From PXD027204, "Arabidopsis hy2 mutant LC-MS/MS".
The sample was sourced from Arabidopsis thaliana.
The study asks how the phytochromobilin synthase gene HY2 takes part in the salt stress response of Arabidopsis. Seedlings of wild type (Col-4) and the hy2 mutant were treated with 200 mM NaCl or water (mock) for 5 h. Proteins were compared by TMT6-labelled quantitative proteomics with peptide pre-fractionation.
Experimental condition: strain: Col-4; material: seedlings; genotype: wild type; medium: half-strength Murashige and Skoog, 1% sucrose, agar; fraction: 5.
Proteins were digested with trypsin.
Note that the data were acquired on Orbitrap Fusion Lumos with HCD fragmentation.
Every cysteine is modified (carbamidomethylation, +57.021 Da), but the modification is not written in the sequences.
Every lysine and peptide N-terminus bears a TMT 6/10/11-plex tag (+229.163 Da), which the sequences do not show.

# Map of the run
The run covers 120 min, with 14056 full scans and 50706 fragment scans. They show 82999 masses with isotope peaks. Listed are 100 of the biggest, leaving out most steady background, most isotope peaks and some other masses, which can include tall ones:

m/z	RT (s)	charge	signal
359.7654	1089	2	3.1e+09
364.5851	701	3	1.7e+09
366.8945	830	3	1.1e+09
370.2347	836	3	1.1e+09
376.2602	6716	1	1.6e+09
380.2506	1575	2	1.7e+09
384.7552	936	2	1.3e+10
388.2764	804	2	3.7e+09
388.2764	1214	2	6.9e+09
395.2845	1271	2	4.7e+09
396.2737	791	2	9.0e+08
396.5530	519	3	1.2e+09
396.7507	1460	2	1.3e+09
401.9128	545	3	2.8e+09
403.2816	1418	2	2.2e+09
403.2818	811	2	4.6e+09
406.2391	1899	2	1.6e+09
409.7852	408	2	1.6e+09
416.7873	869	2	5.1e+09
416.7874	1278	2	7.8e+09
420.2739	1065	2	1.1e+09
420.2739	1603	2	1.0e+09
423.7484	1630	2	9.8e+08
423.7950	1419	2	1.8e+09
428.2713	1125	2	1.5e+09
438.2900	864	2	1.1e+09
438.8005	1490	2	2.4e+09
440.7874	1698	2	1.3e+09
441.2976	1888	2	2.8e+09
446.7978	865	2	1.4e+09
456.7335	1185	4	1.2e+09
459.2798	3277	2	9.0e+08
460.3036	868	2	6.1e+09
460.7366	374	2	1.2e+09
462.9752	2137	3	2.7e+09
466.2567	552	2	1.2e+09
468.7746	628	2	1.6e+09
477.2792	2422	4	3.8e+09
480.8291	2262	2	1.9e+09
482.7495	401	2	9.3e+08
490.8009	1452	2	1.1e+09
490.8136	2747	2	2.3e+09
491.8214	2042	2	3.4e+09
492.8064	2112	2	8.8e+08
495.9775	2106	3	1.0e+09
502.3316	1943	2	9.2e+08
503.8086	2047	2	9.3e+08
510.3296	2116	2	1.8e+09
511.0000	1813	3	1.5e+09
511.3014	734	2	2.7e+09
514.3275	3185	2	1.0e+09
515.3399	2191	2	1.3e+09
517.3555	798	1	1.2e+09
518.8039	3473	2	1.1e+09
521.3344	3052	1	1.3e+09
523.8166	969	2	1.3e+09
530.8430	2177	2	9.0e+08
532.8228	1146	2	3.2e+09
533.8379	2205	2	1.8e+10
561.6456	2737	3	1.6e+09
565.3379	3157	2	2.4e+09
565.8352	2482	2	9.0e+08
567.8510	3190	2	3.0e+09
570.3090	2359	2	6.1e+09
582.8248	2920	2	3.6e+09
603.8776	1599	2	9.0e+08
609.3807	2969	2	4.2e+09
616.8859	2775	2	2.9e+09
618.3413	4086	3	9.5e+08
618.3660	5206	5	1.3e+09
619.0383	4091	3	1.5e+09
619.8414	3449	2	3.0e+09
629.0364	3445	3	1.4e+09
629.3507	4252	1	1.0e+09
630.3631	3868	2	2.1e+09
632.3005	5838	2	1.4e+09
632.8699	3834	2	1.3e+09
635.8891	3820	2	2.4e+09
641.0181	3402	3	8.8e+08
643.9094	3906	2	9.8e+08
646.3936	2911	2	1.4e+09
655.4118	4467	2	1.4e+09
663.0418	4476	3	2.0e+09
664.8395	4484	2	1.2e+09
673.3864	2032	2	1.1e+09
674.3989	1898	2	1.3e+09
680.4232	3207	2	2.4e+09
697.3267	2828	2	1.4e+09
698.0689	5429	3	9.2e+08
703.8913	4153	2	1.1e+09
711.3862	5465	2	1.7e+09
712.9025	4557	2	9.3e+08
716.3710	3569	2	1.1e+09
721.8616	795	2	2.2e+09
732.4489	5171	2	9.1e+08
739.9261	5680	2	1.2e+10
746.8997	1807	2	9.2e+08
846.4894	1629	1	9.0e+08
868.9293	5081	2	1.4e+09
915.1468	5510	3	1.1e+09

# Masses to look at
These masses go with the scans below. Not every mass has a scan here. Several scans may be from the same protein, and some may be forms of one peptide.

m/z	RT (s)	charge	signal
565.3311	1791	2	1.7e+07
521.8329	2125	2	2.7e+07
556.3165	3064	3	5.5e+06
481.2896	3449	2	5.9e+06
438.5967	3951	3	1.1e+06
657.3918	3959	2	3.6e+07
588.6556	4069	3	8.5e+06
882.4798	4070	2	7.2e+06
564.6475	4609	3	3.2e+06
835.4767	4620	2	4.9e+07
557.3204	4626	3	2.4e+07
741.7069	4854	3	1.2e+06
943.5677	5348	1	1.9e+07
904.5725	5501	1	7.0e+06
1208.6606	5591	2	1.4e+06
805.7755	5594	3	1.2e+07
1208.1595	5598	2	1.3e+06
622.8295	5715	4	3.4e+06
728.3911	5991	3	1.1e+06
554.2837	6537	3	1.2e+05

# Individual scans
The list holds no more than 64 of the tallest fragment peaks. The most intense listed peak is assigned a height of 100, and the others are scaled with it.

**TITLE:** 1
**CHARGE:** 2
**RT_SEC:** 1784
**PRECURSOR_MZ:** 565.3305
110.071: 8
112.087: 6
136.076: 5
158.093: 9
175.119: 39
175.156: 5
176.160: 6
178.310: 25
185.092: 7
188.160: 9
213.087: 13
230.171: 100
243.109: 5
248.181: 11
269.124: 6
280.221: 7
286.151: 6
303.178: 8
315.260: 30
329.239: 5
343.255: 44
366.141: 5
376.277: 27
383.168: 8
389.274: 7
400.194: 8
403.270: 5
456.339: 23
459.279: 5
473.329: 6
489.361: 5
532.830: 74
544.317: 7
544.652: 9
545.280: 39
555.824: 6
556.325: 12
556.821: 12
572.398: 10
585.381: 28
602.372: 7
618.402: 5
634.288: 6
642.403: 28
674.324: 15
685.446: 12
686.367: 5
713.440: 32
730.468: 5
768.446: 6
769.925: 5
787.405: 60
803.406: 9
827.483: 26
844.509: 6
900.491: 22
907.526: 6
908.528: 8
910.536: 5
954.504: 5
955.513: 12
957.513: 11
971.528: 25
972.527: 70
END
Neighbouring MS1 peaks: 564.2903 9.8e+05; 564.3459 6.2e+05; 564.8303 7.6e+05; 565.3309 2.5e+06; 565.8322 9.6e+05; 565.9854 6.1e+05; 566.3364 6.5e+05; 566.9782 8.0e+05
Candidate peptides: {"ILEGANQR": "99%"}
Annotated peaks: 112.087 [Imm-R-NH3] | 158.093 [y1-NH3] | 175.119 [y1] | 230.171 [whole tag] | 243.109 [int. NQ] | 286.151 [y2-NH3] | 303.178 [y2] | 315.260 [a1] | 343.255 [b1] | 400.194 [y3-NH3] | 456.339 [b2] | 545.280 [y5] | 556.325 [parent-H2O^2] | 556.821 [parent-NH3^2] | 585.381 [b3] | 642.403 [b4] | 674.324 [y6] | 685.446 [a5] | 713.440 [b5] | 787.405 [y7] | 827.483 [b6]

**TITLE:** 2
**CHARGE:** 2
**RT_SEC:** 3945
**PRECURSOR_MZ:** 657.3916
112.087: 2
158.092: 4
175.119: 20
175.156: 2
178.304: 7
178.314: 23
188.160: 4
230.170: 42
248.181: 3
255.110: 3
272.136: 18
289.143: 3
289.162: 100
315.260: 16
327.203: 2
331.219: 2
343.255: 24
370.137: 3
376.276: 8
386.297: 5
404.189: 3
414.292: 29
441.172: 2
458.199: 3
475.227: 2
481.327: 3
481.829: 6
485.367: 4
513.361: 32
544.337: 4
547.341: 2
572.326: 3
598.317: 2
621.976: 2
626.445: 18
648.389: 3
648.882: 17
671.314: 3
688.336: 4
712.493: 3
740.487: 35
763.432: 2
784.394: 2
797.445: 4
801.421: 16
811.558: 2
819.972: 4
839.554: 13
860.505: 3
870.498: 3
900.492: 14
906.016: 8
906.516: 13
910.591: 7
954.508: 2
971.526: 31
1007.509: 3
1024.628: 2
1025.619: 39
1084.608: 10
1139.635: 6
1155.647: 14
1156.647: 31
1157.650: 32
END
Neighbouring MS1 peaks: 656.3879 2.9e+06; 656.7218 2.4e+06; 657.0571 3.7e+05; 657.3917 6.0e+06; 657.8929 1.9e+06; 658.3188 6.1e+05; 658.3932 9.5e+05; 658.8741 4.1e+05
Candidate peptides: {"LAVLNVADNR": "99%"}
Annotated peaks: 112.087 [Imm-R-NH3] | 158.092 [y1-NH3] | 175.119 [y1] | 230.170 [whole tag] | 272.136 [y2-NH3] | 289.162 [y2] | 315.260 [a1] | 327.203 [int. VLN] | 343.255 [b1] | 386.297 [a2] | 404.189 [y3] | 414.292 [b2] | 458.199 [y4-NH3] | 475.227 [y4] | 485.367 [a3] | 513.361 [b3] | 626.445 [b4] | 648.389 [parent-H2O^2] | 648.882 [parent-NH3^2] | 671.314 [y6-NH3] | 688.336 [y6] | 712.493 [a5] | 740.487 [b5] | 784.394 [y7-NH3] | 801.421 [y7] | 811.558 [a6] | 839.554 [b6] | 900.492 [y8] | 910.591 [b7] | 954.508 [y9-NH3] | 971.526 [y9] | 1025.619 [b8]

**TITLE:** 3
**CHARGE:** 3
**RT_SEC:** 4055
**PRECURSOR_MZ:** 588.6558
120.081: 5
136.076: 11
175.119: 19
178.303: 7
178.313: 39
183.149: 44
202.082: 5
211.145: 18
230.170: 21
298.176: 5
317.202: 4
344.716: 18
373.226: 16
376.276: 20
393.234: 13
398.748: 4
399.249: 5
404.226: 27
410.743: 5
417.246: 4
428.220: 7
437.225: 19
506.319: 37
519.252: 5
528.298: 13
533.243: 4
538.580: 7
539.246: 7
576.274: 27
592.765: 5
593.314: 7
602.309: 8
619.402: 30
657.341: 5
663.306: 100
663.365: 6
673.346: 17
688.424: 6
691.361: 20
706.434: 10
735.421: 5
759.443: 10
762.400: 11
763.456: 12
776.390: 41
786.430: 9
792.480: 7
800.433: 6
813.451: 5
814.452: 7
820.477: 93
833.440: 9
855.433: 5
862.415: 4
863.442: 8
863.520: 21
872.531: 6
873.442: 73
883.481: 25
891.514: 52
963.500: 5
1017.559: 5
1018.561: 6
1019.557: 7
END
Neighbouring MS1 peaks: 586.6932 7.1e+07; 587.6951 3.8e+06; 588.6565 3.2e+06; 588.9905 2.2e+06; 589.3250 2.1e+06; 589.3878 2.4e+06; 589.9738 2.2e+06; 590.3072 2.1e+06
Candidate peptides: {"YLLSGGAPLSGDTQR": "99%"}
Annotated peaks: 136.076 [Imm-Y] | 175.119 [y1] | 183.149 [int. PL-CO] | 202.082 [int. SGG] | 211.145 [int. PL] | 230.170 [whole tag] | 298.176 [int. PLS] | 393.234 [b1] | 404.226 [y3] | 428.220 [y8-H2O^2] | 437.225 [y8^2] | 506.319 [b2] | 519.252 [y4] | 576.274 [y5] | 619.402 [b3] | 663.306 [y6] | 688.424 [b4-H2O] | 706.434 [b4] | 763.456 [b5] | 776.390 [y7] | 792.480 [a6] | 820.477 [b6] | 855.433 [y8-H2O] | 863.520 [a7] | 873.442 [y8] | 891.514 [b7]

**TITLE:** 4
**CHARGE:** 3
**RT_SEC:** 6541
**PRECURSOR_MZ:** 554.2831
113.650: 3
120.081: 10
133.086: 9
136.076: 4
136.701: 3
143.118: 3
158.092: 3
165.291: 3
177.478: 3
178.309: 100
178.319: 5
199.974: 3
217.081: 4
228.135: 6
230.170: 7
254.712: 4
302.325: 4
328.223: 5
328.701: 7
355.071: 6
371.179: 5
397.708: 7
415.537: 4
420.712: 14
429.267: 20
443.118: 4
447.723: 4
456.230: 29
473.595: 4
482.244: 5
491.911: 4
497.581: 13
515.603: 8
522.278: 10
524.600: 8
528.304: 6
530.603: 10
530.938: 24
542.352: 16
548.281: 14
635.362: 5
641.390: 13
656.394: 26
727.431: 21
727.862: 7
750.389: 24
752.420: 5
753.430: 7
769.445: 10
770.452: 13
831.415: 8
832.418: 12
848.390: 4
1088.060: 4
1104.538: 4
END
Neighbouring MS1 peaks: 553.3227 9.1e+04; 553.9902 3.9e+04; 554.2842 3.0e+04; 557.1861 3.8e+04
Candidate peptides: no reliable match

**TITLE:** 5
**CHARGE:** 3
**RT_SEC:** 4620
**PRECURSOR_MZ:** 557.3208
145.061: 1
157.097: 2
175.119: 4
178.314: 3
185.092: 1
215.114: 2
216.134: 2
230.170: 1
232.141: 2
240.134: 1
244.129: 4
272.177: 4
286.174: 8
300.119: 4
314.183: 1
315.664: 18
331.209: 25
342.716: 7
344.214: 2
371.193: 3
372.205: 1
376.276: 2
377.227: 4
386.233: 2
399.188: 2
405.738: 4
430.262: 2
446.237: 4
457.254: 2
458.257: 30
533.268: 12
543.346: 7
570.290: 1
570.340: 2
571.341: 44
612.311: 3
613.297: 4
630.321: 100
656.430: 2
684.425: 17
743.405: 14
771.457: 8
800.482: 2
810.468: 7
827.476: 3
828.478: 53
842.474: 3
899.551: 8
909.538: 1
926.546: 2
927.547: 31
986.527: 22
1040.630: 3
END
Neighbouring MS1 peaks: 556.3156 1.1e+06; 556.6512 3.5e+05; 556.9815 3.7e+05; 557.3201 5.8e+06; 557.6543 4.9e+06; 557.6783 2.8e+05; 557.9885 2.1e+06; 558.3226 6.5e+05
Candidate peptides: {"NNLISGVIPSDVGR": "99%"}
Annotated peaks: 145.061 [int. SG] | 157.097 [int. GV] | 175.119 [y1] | 185.092 [int. PS] | 215.114 [y2-NH3] | 230.170 [whole tag] | 232.141 [y2] | 244.129 [int. SGV] | 300.119 [int. PSD] | 314.183 [y3-NH3] | 315.664 [y6^2] | 331.209 [y3] | 344.214 [b1] | 372.205 [y7^2] | 399.188 [int. PSDV] | 430.262 [a2] | 446.237 [y4] | 458.257 [b2] | 533.268 [y5] | 543.346 [a3] | 571.341 [b3] | 612.311 [y6-H2O] | 613.297 [y6-NH3] | 630.321 [y6] | 656.430 [a4] | 684.425 [b4] | 743.405 [y7] | 771.457 [b5] | 800.482 [a6] | 810.468 [b6-H2O] | 828.478 [b6] | 842.474 [y8] | 899.551 [a7] | 909.538 [b7-H2O] | 927.547 [b7] | 986.527 [y10] | 1040.630 [b8]

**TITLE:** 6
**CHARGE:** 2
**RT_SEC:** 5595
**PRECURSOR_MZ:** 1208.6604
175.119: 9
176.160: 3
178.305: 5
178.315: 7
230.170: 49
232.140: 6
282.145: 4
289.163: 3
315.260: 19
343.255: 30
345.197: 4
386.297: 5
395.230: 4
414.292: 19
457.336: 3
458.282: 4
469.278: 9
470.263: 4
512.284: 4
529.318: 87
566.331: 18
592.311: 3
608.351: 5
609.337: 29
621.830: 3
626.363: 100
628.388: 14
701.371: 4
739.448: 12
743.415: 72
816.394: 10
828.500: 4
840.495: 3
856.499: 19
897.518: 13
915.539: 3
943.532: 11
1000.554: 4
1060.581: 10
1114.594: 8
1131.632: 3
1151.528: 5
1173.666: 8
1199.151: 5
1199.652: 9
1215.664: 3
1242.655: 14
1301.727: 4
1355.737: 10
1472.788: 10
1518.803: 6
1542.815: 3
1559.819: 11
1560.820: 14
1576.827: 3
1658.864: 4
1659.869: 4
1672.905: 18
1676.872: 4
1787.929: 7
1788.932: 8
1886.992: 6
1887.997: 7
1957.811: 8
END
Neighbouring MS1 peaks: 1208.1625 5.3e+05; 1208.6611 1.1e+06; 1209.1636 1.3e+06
Candidate peptides: {"LADVDLSGNQLYGTIPPSLGR isolated at M+1": "99%"}
Annotated peaks: 175.119 [y1] | 230.170 [whole tag] | 232.140 [y2] | 282.145 [int. PPS] | 315.260 [a1] | 343.255 [b1] | 386.297 [a2] | 395.230 [int. IPPS] | 414.292 [b2] | 512.284 [y5-NH3] | 529.318 [b3] | 608.351 [y6-H2O] | 609.337 [y6-NH3] | 626.363 [y6] | 628.388 [b4] | 739.448 [y7] | 743.415 [b5] | 828.500 [a6] | 840.495 [y8] | 856.499 [b6] | 897.518 [y9] | 915.539 [a7] | 943.532 [b7] | 1000.554 [b8] | 1060.581 [y10] | 1114.594 [b9] | 1173.666 [y11] | 1199.151 [parent-H2O^2] | 1199.652 [parent-NH3^2] | 1242.655 [b10] | 1301.727 [y12] | 1355.737 [b11] | 1472.788 [y14] | 1518.803 [b12] | 1559.819 [y15] | 1560.820 [y15+i] | 1658.864 [b14-H2O] | 1659.869 [b14-H2O+i] | 1672.905 [y16] | 1676.872 [b14] | 1787.929 [y17] | 1788.932 [y17+i]

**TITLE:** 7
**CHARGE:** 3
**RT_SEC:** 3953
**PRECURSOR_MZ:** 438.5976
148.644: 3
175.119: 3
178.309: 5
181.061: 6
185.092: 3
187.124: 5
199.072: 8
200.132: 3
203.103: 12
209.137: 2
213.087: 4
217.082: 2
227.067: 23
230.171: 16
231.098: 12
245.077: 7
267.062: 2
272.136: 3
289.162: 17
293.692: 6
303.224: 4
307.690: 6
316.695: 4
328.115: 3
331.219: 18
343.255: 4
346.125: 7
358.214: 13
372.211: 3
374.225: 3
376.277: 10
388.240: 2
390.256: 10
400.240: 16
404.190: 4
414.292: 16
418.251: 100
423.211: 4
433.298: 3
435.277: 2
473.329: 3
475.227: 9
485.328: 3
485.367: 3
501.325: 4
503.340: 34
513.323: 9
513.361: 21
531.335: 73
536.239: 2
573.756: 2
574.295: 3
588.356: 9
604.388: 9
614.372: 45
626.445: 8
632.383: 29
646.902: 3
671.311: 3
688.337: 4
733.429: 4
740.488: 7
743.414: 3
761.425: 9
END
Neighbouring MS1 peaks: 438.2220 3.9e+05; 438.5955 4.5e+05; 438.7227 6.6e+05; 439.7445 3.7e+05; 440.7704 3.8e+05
The same neutral mass as scan 2, in a different charge state and at about the same time. Shared peaks include that scan's b3, b4, b5, y1, y2, y3, y4 and y6.
Candidate peptides: {"LAVLNVADNR": "99%"}
Annotated peaks: 175.119 [y1] | 230.171 [whole tag] | 272.136 [y2-NH3] | 289.162 [y2] | 343.255 [b1] | 404.190 [y3] | 414.292 [b2] | 475.227 [y4] | 485.367 [a3] | 513.361 [b3] | 574.295 [y5] | 626.445 [b4] | 671.311 [y6-NH3] | 688.337 [y6] | 740.488 [b5]

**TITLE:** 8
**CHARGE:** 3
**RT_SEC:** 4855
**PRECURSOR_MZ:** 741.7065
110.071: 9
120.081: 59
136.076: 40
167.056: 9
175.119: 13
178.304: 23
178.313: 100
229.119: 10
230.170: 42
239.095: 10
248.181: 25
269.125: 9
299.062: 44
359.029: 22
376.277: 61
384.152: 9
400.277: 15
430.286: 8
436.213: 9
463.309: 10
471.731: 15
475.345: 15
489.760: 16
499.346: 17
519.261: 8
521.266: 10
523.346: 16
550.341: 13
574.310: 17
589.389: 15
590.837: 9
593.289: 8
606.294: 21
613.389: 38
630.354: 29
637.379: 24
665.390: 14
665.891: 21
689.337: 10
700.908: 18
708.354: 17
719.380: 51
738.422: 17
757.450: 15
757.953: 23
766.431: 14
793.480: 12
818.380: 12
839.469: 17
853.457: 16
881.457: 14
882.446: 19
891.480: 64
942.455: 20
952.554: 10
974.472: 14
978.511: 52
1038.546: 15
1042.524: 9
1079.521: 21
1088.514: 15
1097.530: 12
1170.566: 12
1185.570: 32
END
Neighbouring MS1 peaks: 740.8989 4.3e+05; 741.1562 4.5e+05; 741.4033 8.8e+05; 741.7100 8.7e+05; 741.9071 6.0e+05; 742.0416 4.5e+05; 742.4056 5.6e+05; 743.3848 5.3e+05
Candidate peptides: {"AVVNYDFPNGVEDYVHR": "99%"}
Annotated peaks: 110.071 [Imm-H] | 120.081 [Imm-F] | 136.076 [Imm-Y] | 175.119 [y1] | 230.170 [whole tag] | 269.125 [int. PNG] | 400.277 [b2] | 499.346 [b3] | 574.310 [y4] | 593.289 [y10^2] | 613.389 [b4] | 689.337 [y5] | 818.380 [y6] | 891.480 [b6] | 974.472 [y8] | 1038.546 [b7] | 1088.514 [y9] | 1185.570 [y10]
Probable co-eluting peptide: SSDSIYGGTFPDENFK (3+, m/z 741.37): 376.277 [y1] | 519.261 [b3] | 523.346 [y2] | 606.294 [b4] | 719.380 [b5] | 766.431 [y4] | 881.457 [y5] | 882.446 [b6] | 978.511 [y6] | 1097.530 [b9]

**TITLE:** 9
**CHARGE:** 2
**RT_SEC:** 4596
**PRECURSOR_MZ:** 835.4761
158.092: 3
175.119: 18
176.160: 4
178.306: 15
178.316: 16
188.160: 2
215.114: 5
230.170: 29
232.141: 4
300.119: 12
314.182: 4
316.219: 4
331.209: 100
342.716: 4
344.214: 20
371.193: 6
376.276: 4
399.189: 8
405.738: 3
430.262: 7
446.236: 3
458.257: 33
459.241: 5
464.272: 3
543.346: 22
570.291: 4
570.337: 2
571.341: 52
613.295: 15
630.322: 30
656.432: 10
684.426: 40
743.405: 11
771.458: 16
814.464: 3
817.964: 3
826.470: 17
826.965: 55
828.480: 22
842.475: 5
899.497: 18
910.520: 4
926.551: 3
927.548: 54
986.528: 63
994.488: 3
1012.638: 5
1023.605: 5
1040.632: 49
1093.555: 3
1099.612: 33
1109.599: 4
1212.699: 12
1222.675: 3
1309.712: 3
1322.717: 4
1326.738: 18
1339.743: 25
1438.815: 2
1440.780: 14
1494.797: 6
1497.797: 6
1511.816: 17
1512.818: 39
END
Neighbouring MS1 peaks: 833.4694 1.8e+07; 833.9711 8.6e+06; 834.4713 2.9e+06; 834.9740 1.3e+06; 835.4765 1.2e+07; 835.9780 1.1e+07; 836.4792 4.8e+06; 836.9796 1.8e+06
Same neutral mass as scan 5, in a different charge state and at about the same time. The peaks in common include that scan's y1, y2, y3, y4, y6, y7, y8 and y10.
Candidate peptides: {"NNLISGVIPSDVGR": "99%"}
Annotated peaks: 158.092 [y1-NH3] | 175.119 [y1] | 215.114 [y2-NH3] | 230.170 [whole tag] | 232.141 [y2] | 300.119 [int. PSD] | 314.182 [y3-NH3] | 316.219 [a1] | 331.209 [y3] | 344.214 [b1] | 399.189 [int. PSDV] | 430.262 [a2] | 446.236 [y4] | 458.257 [b2] | 543.346 [a3] | 571.341 [b3] | 613.295 [y6-NH3] | 630.322 [y6] | 656.432 [a4] | 684.426 [b4] | 743.405 [y7] | 771.458 [b5] | 826.470 [parent-H2O^2] | 826.965 [parent-NH3^2] | 828.480 [b6] | 842.475 [y8] | 899.497 [y9] | 910.520 [b7-NH3] | 927.548 [b7] | 986.528 [y10] | 1012.638 [a8] | 1023.605 [b8-NH3] | 1040.632 [b8] | 1099.612 [y11] | 1212.699 [y12] | 1309.712 [y13-NH3] | 1322.717 [b11-NH3] | 1326.738 [y13] | 1339.743 [b11] | 1438.815 [b12]

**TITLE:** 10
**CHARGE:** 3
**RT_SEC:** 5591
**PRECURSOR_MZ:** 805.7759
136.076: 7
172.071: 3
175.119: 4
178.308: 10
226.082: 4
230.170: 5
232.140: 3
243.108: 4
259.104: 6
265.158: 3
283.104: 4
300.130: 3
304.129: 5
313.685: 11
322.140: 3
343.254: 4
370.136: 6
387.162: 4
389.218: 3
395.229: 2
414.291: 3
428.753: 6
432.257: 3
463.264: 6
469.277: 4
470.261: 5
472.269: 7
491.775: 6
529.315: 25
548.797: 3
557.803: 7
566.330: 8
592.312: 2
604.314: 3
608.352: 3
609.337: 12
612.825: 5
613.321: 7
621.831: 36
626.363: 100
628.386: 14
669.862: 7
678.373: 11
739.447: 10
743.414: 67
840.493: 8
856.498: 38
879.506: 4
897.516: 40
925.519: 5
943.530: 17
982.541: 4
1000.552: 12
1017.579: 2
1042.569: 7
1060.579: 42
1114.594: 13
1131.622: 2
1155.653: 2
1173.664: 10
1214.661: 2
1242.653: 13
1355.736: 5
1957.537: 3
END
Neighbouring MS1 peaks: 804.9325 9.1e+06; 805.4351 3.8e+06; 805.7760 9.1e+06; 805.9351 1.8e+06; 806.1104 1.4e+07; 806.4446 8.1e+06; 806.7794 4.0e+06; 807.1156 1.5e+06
Candidate peptides: {"LADVDLSGNQLYGTIPPSLGR": "99%"}
Annotated peaks: 136.076 [Imm-Y] | 172.071 [int. GN] | 175.119 [y1] | 230.170 [whole tag] | 232.140 [y2] | 243.108 [int. NQ] | 259.104 [int. SGN] | 265.158 [y5^2] | 300.130 [int. GNQ] | 304.129 [int. YGT-H2O] | 313.685 [y6^2] | 322.140 [int. YGT] | 343.254 [b1] | 387.162 [int. SGNQ] | 395.229 [int. IPPS] | 414.291 [b2] | 432.257 [y4] | 529.315 [b3] | 608.352 [y6-H2O] | 609.337 [y6-NH3] | 626.363 [y6] | 628.386 [b4] | 739.447 [y7] | 743.414 [b5] | 840.493 [y8] | 856.498 [b6] | 879.506 [y9-H2O] | 897.516 [y9] | 925.519 [b7-H2O] | 943.530 [b7] | 982.541 [b8-H2O] | 1000.552 [b8] | 1042.569 [y10-H2O] | 1060.579 [y10] | 1114.594 [b9] | 1155.653 [y11-H2O] | 1173.664 [y11] | 1214.661 [a10] | 1242.653 [b10] | 1355.736 [b11]

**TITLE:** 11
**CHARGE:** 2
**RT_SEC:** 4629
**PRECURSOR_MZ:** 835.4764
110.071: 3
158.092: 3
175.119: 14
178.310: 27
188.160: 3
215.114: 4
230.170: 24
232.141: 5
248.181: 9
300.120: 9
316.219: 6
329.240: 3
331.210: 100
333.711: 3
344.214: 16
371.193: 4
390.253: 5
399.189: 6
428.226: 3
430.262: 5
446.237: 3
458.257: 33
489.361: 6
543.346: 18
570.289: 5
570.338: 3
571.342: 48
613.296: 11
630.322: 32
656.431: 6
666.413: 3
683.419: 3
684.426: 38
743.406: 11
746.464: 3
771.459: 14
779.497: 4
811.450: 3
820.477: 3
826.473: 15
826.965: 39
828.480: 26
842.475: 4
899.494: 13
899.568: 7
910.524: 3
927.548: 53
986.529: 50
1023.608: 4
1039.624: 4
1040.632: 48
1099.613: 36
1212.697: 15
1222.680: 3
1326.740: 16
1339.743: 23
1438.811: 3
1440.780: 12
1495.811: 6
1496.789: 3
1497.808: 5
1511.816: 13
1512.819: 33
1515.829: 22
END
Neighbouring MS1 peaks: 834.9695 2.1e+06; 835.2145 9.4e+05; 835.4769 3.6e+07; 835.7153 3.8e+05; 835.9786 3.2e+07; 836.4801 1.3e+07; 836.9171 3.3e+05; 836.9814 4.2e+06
The same precursor as scan 9. Recurring here: scan 9's y6, y7, y8, y9, y10, y11, y12 and y13.
Candidate peptides: {"NNLISGVIPSDVGR": "99%"}
Annotated peaks: 158.092 [y1-NH3] | 175.119 [y1] | 215.114 [y2-NH3] | 230.170 [whole tag] | 232.141 [y2] | 300.120 [int. PSD] | 316.219 [a1] | 331.210 [y3] | 344.214 [b1] | 399.189 [int. PSDV] | 428.226 [y4-H2O] | 430.262 [a2] | 446.237 [y4] | 458.257 [b2] | 543.346 [a3] | 571.342 [b3] | 613.296 [y6-NH3] | 630.322 [y6] | 656.431 [a4] | 666.413 [b4-H2O] | 684.426 [b4] | 743.406 [y7] | 771.459 [b5] | 811.450 [b6-NH3] | 826.473 [parent-H2O^2] | 826.965 [parent-NH3^2] | 828.480 [b6] | 842.475 [y8] | 899.494 [y9] | 910.524 [b7-NH3] | 927.548 [b7] | 986.529 [y10] | 1023.608 [b8-NH3] | 1040.632 [b8] | 1099.613 [y11] | 1212.697 [y12] | 1326.740 [y13] | 1339.743 [b11] | 1438.811 [b12]

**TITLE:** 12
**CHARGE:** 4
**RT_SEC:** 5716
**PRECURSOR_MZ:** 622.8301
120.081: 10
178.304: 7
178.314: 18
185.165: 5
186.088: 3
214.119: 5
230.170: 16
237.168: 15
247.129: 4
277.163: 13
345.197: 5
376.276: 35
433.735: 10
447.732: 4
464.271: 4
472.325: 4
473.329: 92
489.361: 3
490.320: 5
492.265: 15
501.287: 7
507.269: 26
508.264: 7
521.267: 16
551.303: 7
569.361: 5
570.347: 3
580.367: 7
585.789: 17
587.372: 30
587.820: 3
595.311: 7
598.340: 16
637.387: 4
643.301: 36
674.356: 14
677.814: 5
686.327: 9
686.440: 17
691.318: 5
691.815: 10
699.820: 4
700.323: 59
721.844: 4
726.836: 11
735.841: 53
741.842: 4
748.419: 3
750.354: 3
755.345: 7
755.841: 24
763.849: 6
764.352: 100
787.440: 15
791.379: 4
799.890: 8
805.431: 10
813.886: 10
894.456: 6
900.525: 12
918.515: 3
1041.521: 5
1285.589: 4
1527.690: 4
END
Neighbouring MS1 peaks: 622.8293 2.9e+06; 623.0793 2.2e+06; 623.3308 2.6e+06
Candidate peptides: unassigned

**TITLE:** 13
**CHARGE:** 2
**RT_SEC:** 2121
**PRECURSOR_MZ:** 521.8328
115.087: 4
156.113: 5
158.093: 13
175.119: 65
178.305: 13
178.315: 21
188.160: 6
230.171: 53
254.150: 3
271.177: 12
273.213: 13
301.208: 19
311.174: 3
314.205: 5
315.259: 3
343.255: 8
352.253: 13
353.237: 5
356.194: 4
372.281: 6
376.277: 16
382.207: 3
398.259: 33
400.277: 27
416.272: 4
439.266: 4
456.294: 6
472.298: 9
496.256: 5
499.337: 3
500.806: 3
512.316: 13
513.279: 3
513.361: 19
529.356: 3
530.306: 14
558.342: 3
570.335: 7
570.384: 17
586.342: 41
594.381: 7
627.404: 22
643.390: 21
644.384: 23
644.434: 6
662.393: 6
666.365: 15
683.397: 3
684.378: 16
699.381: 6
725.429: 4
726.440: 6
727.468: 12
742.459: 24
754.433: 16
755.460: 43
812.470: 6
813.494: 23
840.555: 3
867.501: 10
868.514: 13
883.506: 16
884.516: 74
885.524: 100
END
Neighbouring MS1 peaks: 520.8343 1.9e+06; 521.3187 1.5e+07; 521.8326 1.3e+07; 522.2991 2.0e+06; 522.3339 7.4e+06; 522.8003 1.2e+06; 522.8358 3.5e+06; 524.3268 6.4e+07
Candidate peptides: {"AVLGGQIR": "99%"}
Annotated peaks: 158.093 [y1-NH3] | 175.119 [y1] | 230.171 [whole tag] | 271.177 [y2-NH3] | 273.213 [a1] | 301.208 [b1] | 356.194 [int. LGGQ] | 372.281 [a2] | 400.277 [b2] | 513.279 [y5-NH3] | 513.361 [b3] | 530.306 [y5] | 570.384 [b4] | 627.404 [b5] | 643.390 [y6] | 725.429 [y7-NH3] | 727.468 [a6] | 742.459 [y7] | 755.460 [b6]
Probable co-eluting peptide: LENPALR (2+, m/z 521.32): 456.294 [y4] | 472.298 [b2] | 570.335 [y5] | 586.342 [b3] | 683.397 [b4] | 699.381 [y6] | 754.433 [b5]

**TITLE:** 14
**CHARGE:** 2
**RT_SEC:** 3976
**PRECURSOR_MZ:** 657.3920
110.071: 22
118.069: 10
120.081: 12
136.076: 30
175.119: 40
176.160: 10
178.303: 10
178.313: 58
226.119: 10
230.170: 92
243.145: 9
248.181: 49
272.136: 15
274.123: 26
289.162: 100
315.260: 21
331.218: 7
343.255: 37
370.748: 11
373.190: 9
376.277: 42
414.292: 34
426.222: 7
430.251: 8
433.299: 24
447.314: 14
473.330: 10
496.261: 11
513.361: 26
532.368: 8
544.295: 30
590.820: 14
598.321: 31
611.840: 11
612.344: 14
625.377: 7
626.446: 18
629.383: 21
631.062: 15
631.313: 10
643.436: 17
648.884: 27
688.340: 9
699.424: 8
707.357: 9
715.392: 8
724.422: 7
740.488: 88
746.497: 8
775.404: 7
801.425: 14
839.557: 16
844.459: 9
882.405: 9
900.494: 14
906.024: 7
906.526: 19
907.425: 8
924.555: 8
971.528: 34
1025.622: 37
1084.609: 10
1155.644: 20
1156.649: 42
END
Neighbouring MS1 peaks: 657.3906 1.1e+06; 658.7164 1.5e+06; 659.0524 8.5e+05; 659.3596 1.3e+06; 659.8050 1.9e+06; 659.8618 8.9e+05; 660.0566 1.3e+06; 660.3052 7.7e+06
Same precursor as scan 2. The peaks in common include scan 2's b6, b8, y1, y2, y6, y7, y8 and y9.
Candidate peptides: {"LAVLNVADNR": "99%"}
Annotated peaks: 175.119 [y1] | 230.170 [whole tag] | 272.136 [y2-NH3] | 289.162 [y2] | 315.260 [a1] | 343.255 [b1] | 414.292 [b2] | 513.361 [b3] | 626.446 [b4] | 648.884 [parent-NH3^2] | 688.340 [y6] | 740.488 [b5] | 801.425 [y7] | 839.557 [b6] | 900.494 [y8] | 971.528 [y9] | 1025.622 [b8]

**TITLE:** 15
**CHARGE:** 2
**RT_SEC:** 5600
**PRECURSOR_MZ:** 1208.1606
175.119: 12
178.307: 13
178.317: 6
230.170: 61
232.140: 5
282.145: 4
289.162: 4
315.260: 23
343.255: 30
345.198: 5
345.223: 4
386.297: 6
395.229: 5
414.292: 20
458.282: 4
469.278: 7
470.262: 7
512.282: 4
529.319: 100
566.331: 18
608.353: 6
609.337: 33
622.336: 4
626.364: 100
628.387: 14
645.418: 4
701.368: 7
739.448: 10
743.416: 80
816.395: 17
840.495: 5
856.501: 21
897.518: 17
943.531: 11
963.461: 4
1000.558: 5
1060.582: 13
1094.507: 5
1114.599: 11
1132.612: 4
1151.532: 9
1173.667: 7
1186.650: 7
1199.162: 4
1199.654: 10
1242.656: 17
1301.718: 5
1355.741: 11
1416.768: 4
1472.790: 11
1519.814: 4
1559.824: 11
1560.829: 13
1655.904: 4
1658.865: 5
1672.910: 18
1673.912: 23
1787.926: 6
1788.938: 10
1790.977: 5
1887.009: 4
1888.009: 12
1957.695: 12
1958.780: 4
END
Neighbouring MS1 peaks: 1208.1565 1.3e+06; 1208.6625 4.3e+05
The same neutral mass as scan 10, at another charge and at about the same time. Recurring here: that scan's y1, y2, y6, y7, y8, y9, y10 and y11.
Candidate peptides: {"LADVDLSGNQLYGTIPPSLGR": "99%"}
Annotated peaks: 175.119 [y1] | 230.170 [whole tag] | 232.140 [y2] | 282.145 [int. PPS] | 315.260 [a1] | 343.255 [b1] | 345.223 [y3] | 386.297 [a2] | 395.229 [int. IPPS] | 414.292 [b2] | 512.282 [y5-NH3] | 529.319 [b3] | 608.353 [y6-H2O] | 609.337 [y6-NH3] | 626.364 [y6] | 628.387 [b4] | 739.448 [y7] | 743.416 [b5] | 840.495 [y8] | 856.501 [b6] | 897.518 [y9] | 943.531 [b7] | 1000.558 [b8] | 1060.582 [y10] | 1114.599 [b9] | 1173.667 [y11] | 1199.162 [parent-H2O^2] | 1199.654 [parent-NH3^2] | 1242.656 [b10] | 1301.718 [y12] | 1355.741 [b11] | 1472.790 [y14] | 1559.824 [y15] | 1560.829 [y15+i] | 1658.865 [b14-H2O] | 1672.910 [y16] | 1673.912 [y16+i] | 1787.926 [y17] | 1788.938 [y17+i] | 1887.009 [b16]

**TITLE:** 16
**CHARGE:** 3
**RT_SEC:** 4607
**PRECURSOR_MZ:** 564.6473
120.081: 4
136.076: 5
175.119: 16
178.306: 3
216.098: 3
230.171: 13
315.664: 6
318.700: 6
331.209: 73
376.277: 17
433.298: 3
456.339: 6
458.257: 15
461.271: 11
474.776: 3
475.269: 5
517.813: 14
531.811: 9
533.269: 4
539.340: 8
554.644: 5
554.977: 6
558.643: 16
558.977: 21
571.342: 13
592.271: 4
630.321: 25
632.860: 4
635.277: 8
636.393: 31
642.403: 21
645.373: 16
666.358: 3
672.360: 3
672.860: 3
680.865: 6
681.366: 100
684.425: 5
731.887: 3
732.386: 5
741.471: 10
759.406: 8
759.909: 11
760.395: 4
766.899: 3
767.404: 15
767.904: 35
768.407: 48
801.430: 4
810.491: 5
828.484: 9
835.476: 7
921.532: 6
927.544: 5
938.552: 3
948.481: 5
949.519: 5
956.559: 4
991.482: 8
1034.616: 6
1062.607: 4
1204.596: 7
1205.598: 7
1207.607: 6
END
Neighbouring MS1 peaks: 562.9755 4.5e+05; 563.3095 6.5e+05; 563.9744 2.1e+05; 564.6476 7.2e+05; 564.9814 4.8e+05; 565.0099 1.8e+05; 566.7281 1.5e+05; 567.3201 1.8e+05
Candidate peptides: none found

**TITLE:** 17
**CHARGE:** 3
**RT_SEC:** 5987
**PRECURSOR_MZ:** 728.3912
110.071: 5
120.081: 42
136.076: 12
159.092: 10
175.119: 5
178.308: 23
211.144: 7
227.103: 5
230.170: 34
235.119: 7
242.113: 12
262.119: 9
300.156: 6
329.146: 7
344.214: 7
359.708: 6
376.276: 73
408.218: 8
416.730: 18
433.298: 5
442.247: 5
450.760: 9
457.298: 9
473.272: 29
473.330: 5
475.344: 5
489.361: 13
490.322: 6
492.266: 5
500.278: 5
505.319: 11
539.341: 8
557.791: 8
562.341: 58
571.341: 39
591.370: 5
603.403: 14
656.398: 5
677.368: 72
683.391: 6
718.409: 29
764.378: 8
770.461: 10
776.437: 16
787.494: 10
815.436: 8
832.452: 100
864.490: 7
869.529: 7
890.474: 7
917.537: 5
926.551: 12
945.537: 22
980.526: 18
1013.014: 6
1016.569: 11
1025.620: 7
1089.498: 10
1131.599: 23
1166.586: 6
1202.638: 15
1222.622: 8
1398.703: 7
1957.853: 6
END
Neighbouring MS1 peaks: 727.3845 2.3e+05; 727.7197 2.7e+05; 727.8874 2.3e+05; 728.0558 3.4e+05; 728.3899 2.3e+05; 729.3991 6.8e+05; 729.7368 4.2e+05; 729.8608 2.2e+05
Candidate peptides: no peptide assigned

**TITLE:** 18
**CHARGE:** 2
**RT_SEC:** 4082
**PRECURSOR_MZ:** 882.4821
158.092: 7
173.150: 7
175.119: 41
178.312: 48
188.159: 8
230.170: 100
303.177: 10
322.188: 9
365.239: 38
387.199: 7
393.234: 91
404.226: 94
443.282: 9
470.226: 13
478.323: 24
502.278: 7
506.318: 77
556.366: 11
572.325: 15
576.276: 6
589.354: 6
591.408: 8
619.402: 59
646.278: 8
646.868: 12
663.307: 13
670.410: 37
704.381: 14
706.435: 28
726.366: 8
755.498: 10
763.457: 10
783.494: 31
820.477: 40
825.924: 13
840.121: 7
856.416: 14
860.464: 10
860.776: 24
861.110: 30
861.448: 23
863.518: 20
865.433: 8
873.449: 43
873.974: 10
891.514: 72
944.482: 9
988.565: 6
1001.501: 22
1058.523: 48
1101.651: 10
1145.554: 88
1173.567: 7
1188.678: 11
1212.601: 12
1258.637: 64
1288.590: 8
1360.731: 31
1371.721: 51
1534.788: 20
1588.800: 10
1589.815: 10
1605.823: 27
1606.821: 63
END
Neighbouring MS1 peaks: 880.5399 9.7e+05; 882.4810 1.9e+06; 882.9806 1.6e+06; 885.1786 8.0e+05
The same neutral mass as scan 3, at another charge and at about the same time. The peaks in common include that scan's b5, b6, b7, y1, y3, y5, y6 and y8.
Candidate peptides: {"YLLSGGAPLSGDTQR": "99%"}
Annotated peaks: 158.092 [y1-NH3] | 175.119 [y1] | 230.170 [whole tag] | 303.177 [y2] | 365.239 [a1] | 387.199 [y3-NH3] | 393.234 [b1] | 404.226 [y3] | 470.226 [int. PLSGD] | 478.323 [a2] | 506.318 [b2] | 576.276 [y5] | 591.408 [a3] | 619.402 [b3] | 646.278 [y6-NH3] | 663.307 [y6] | 706.435 [b4] | 763.457 [b5] | 820.477 [b6] | 856.416 [y8-NH3] | 863.518 [a7] | 873.449 [y8] | 873.974 [parent-NH3^2] | 891.514 [b7] | 944.482 [y9] | 988.565 [b8] | 1001.501 [y10] | 1058.523 [y11] | 1101.651 [b9] | 1145.554 [y12] | 1188.678 [b10] | 1258.637 [y13] | 1360.731 [b12] | 1371.721 [y14]

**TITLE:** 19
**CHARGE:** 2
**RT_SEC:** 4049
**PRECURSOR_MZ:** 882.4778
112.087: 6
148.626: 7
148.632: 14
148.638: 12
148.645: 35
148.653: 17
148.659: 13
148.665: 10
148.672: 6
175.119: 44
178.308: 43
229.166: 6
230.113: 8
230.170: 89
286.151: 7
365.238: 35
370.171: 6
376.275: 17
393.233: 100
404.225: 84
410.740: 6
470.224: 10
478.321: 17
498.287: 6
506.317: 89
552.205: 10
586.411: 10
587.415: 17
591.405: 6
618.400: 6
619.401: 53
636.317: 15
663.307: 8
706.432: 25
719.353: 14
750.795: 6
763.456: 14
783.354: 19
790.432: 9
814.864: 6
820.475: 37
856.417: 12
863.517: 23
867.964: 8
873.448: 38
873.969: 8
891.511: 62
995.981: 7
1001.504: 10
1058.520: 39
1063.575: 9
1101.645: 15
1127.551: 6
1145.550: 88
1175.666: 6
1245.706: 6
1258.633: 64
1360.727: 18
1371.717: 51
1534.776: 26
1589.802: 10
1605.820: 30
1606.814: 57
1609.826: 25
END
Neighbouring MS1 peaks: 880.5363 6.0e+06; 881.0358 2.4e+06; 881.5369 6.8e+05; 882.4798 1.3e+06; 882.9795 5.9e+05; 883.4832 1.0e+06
Same neutral mass as scan 3, in a different charge state and at about the same time. Recurring here: scan 3's b4, b5, b6, b7, y1, y3, y6 and y8.
Candidate peptides: {"YLLSGGAPLSGDTQR": "99%"}
Annotated peaks: 112.087 [Imm-R-NH3] | 175.119 [y1] | 230.113 [int. TQ] | 230.170 [whole tag] | 286.151 [y2-NH3] | 365.238 [a1] | 393.233 [b1] | 404.225 [y3] | 470.224 [int. PLSGD] | 478.321 [a2] | 506.317 [b2] | 591.405 [a3] | 619.401 [b3] | 663.307 [y6] | 706.432 [b4] | 763.456 [b5] | 820.475 [b6] | 856.417 [y8-NH3] | 863.517 [a7] | 873.448 [y8] | 873.969 [parent-NH3^2] | 891.511 [b7] | 1001.504 [y10] | 1058.520 [y11] | 1101.645 [b9] | 1127.551 [y12-H2O] | 1145.550 [y12] | 1245.706 [b11] | 1258.633 [y13] | 1360.727 [b12] | 1371.717 [y14]

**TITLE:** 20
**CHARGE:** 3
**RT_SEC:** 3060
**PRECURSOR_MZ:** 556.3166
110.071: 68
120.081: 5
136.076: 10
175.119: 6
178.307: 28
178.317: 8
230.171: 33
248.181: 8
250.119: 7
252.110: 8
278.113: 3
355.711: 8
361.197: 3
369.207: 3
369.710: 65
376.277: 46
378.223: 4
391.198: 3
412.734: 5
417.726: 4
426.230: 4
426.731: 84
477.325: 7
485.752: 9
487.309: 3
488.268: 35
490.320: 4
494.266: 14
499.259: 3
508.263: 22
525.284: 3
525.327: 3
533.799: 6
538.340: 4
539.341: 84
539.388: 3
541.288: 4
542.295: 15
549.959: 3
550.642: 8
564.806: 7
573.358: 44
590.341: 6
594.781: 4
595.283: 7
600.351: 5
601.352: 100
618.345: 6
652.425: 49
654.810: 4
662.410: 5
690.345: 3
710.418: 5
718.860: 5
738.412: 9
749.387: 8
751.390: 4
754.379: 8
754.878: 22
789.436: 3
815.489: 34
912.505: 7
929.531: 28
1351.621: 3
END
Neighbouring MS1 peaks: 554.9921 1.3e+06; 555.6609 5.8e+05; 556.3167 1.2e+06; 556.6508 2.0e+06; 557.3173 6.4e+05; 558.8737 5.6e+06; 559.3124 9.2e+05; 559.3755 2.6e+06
Candidate peptides: {"SGGGIHNYLYK": "99%"}
Annotated peaks: 110.071 [Imm-H] | 136.076 [Imm-Y] | 230.171 [whole tag] | 250.119 [int. NY-CO] | 252.110 [int. HN] | 278.113 [int. NY] | 369.710 [b6^2] | 376.277 [y1] | 391.198 [int. NYL] | 417.726 [b7-H2O^2] | 426.731 [b7^2] | 488.268 [b4] | 499.259 [b8-H2O^2] | 508.263 [b8^2] | 525.284 [y6-NH3^2] | 533.799 [y6^2] | 539.341 [y2] | 550.642 [parent-NH3^3] | 564.806 [b9^2] | 573.358 [a5] | 590.341 [y7^2] | 601.352 [b5] | 652.425 [y3] | 710.418 [a6] | 738.412 [b6] | 815.489 [y4] | 912.505 [y5-NH3] | 929.531 [y5]

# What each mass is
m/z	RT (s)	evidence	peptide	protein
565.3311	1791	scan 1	ILEGANQR	RH14
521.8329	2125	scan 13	AVLGGQIR	LACS9
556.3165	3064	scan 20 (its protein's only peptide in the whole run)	SGGGIHNYLYK	Trafficking protein particle complex subunit 13 (A0A654F2Y3) (rests on one peptide)
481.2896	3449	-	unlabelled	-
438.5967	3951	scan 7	LAVLNVADNR	Leucine-rich repeat-containing N-terminal plant-type domain-containing protein (A0A654F948)
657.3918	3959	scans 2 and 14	LAVLNVADNR	Leucine-rich repeat-containing N-terminal plant-type domain-containing protein (A0A654F948)
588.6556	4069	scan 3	YLLSGGAPLSGDTQR	LACS9
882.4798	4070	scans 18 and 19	YLLSGGAPLSGDTQR	LACS9
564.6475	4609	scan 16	unlabelled	-
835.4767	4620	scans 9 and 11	NNLISGVIPSDVGR	Leucine-rich repeat-containing N-terminal plant-type domain-containing protein (A0A654F948)
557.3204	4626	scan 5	NNLISGVIPSDVGR	Leucine-rich repeat-containing N-terminal plant-type domain-containing protein (A0A654F948)
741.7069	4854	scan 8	AVVNYDFPNGVEDYVHR	RH14
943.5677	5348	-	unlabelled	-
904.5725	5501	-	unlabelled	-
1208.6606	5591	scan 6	LADVDLSGNQLYGTIPPSLGR isolated at M+1	Leucine-rich repeat-containing N-terminal plant-type domain-containing protein (A0A654F948)
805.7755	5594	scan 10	LADVDLSGNQLYGTIPPSLGR	Leucine-rich repeat-containing N-terminal plant-type domain-containing protein (A0A654F948)
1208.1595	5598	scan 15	LADVDLSGNQLYGTIPPSLGR	Leucine-rich repeat-containing N-terminal plant-type domain-containing protein (A0A654F948)
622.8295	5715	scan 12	unlabelled	-
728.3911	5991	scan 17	unlabelled	-
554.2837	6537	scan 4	unlabelled	-

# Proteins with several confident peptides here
- Scans 1 and 8: 2 peptides of DEAD-box ATP-dependent RNA helicase 14 (RH14, Q8H136). These scans cover residues 473-489 and 520-527 of its 619 residues.
- Scans 2, 5, 6, 7, 9, 10, 11, 14 and 15: 3 peptides of Leucine-rich repeat-containing N-terminal plant-type domain-containing protein (AN1_LOCUS13511, A0A654F948). These scans cover residues 153-162, 184-197 and 225-245 of its 365 residues.
- Scans 3, 13, 18 and 19: 2 peptides of Long chain acyl-CoA synthetase 9, chloroplastic (LACS9, Q9CAP8). These scans cover residues 411-433 of its 691 residues.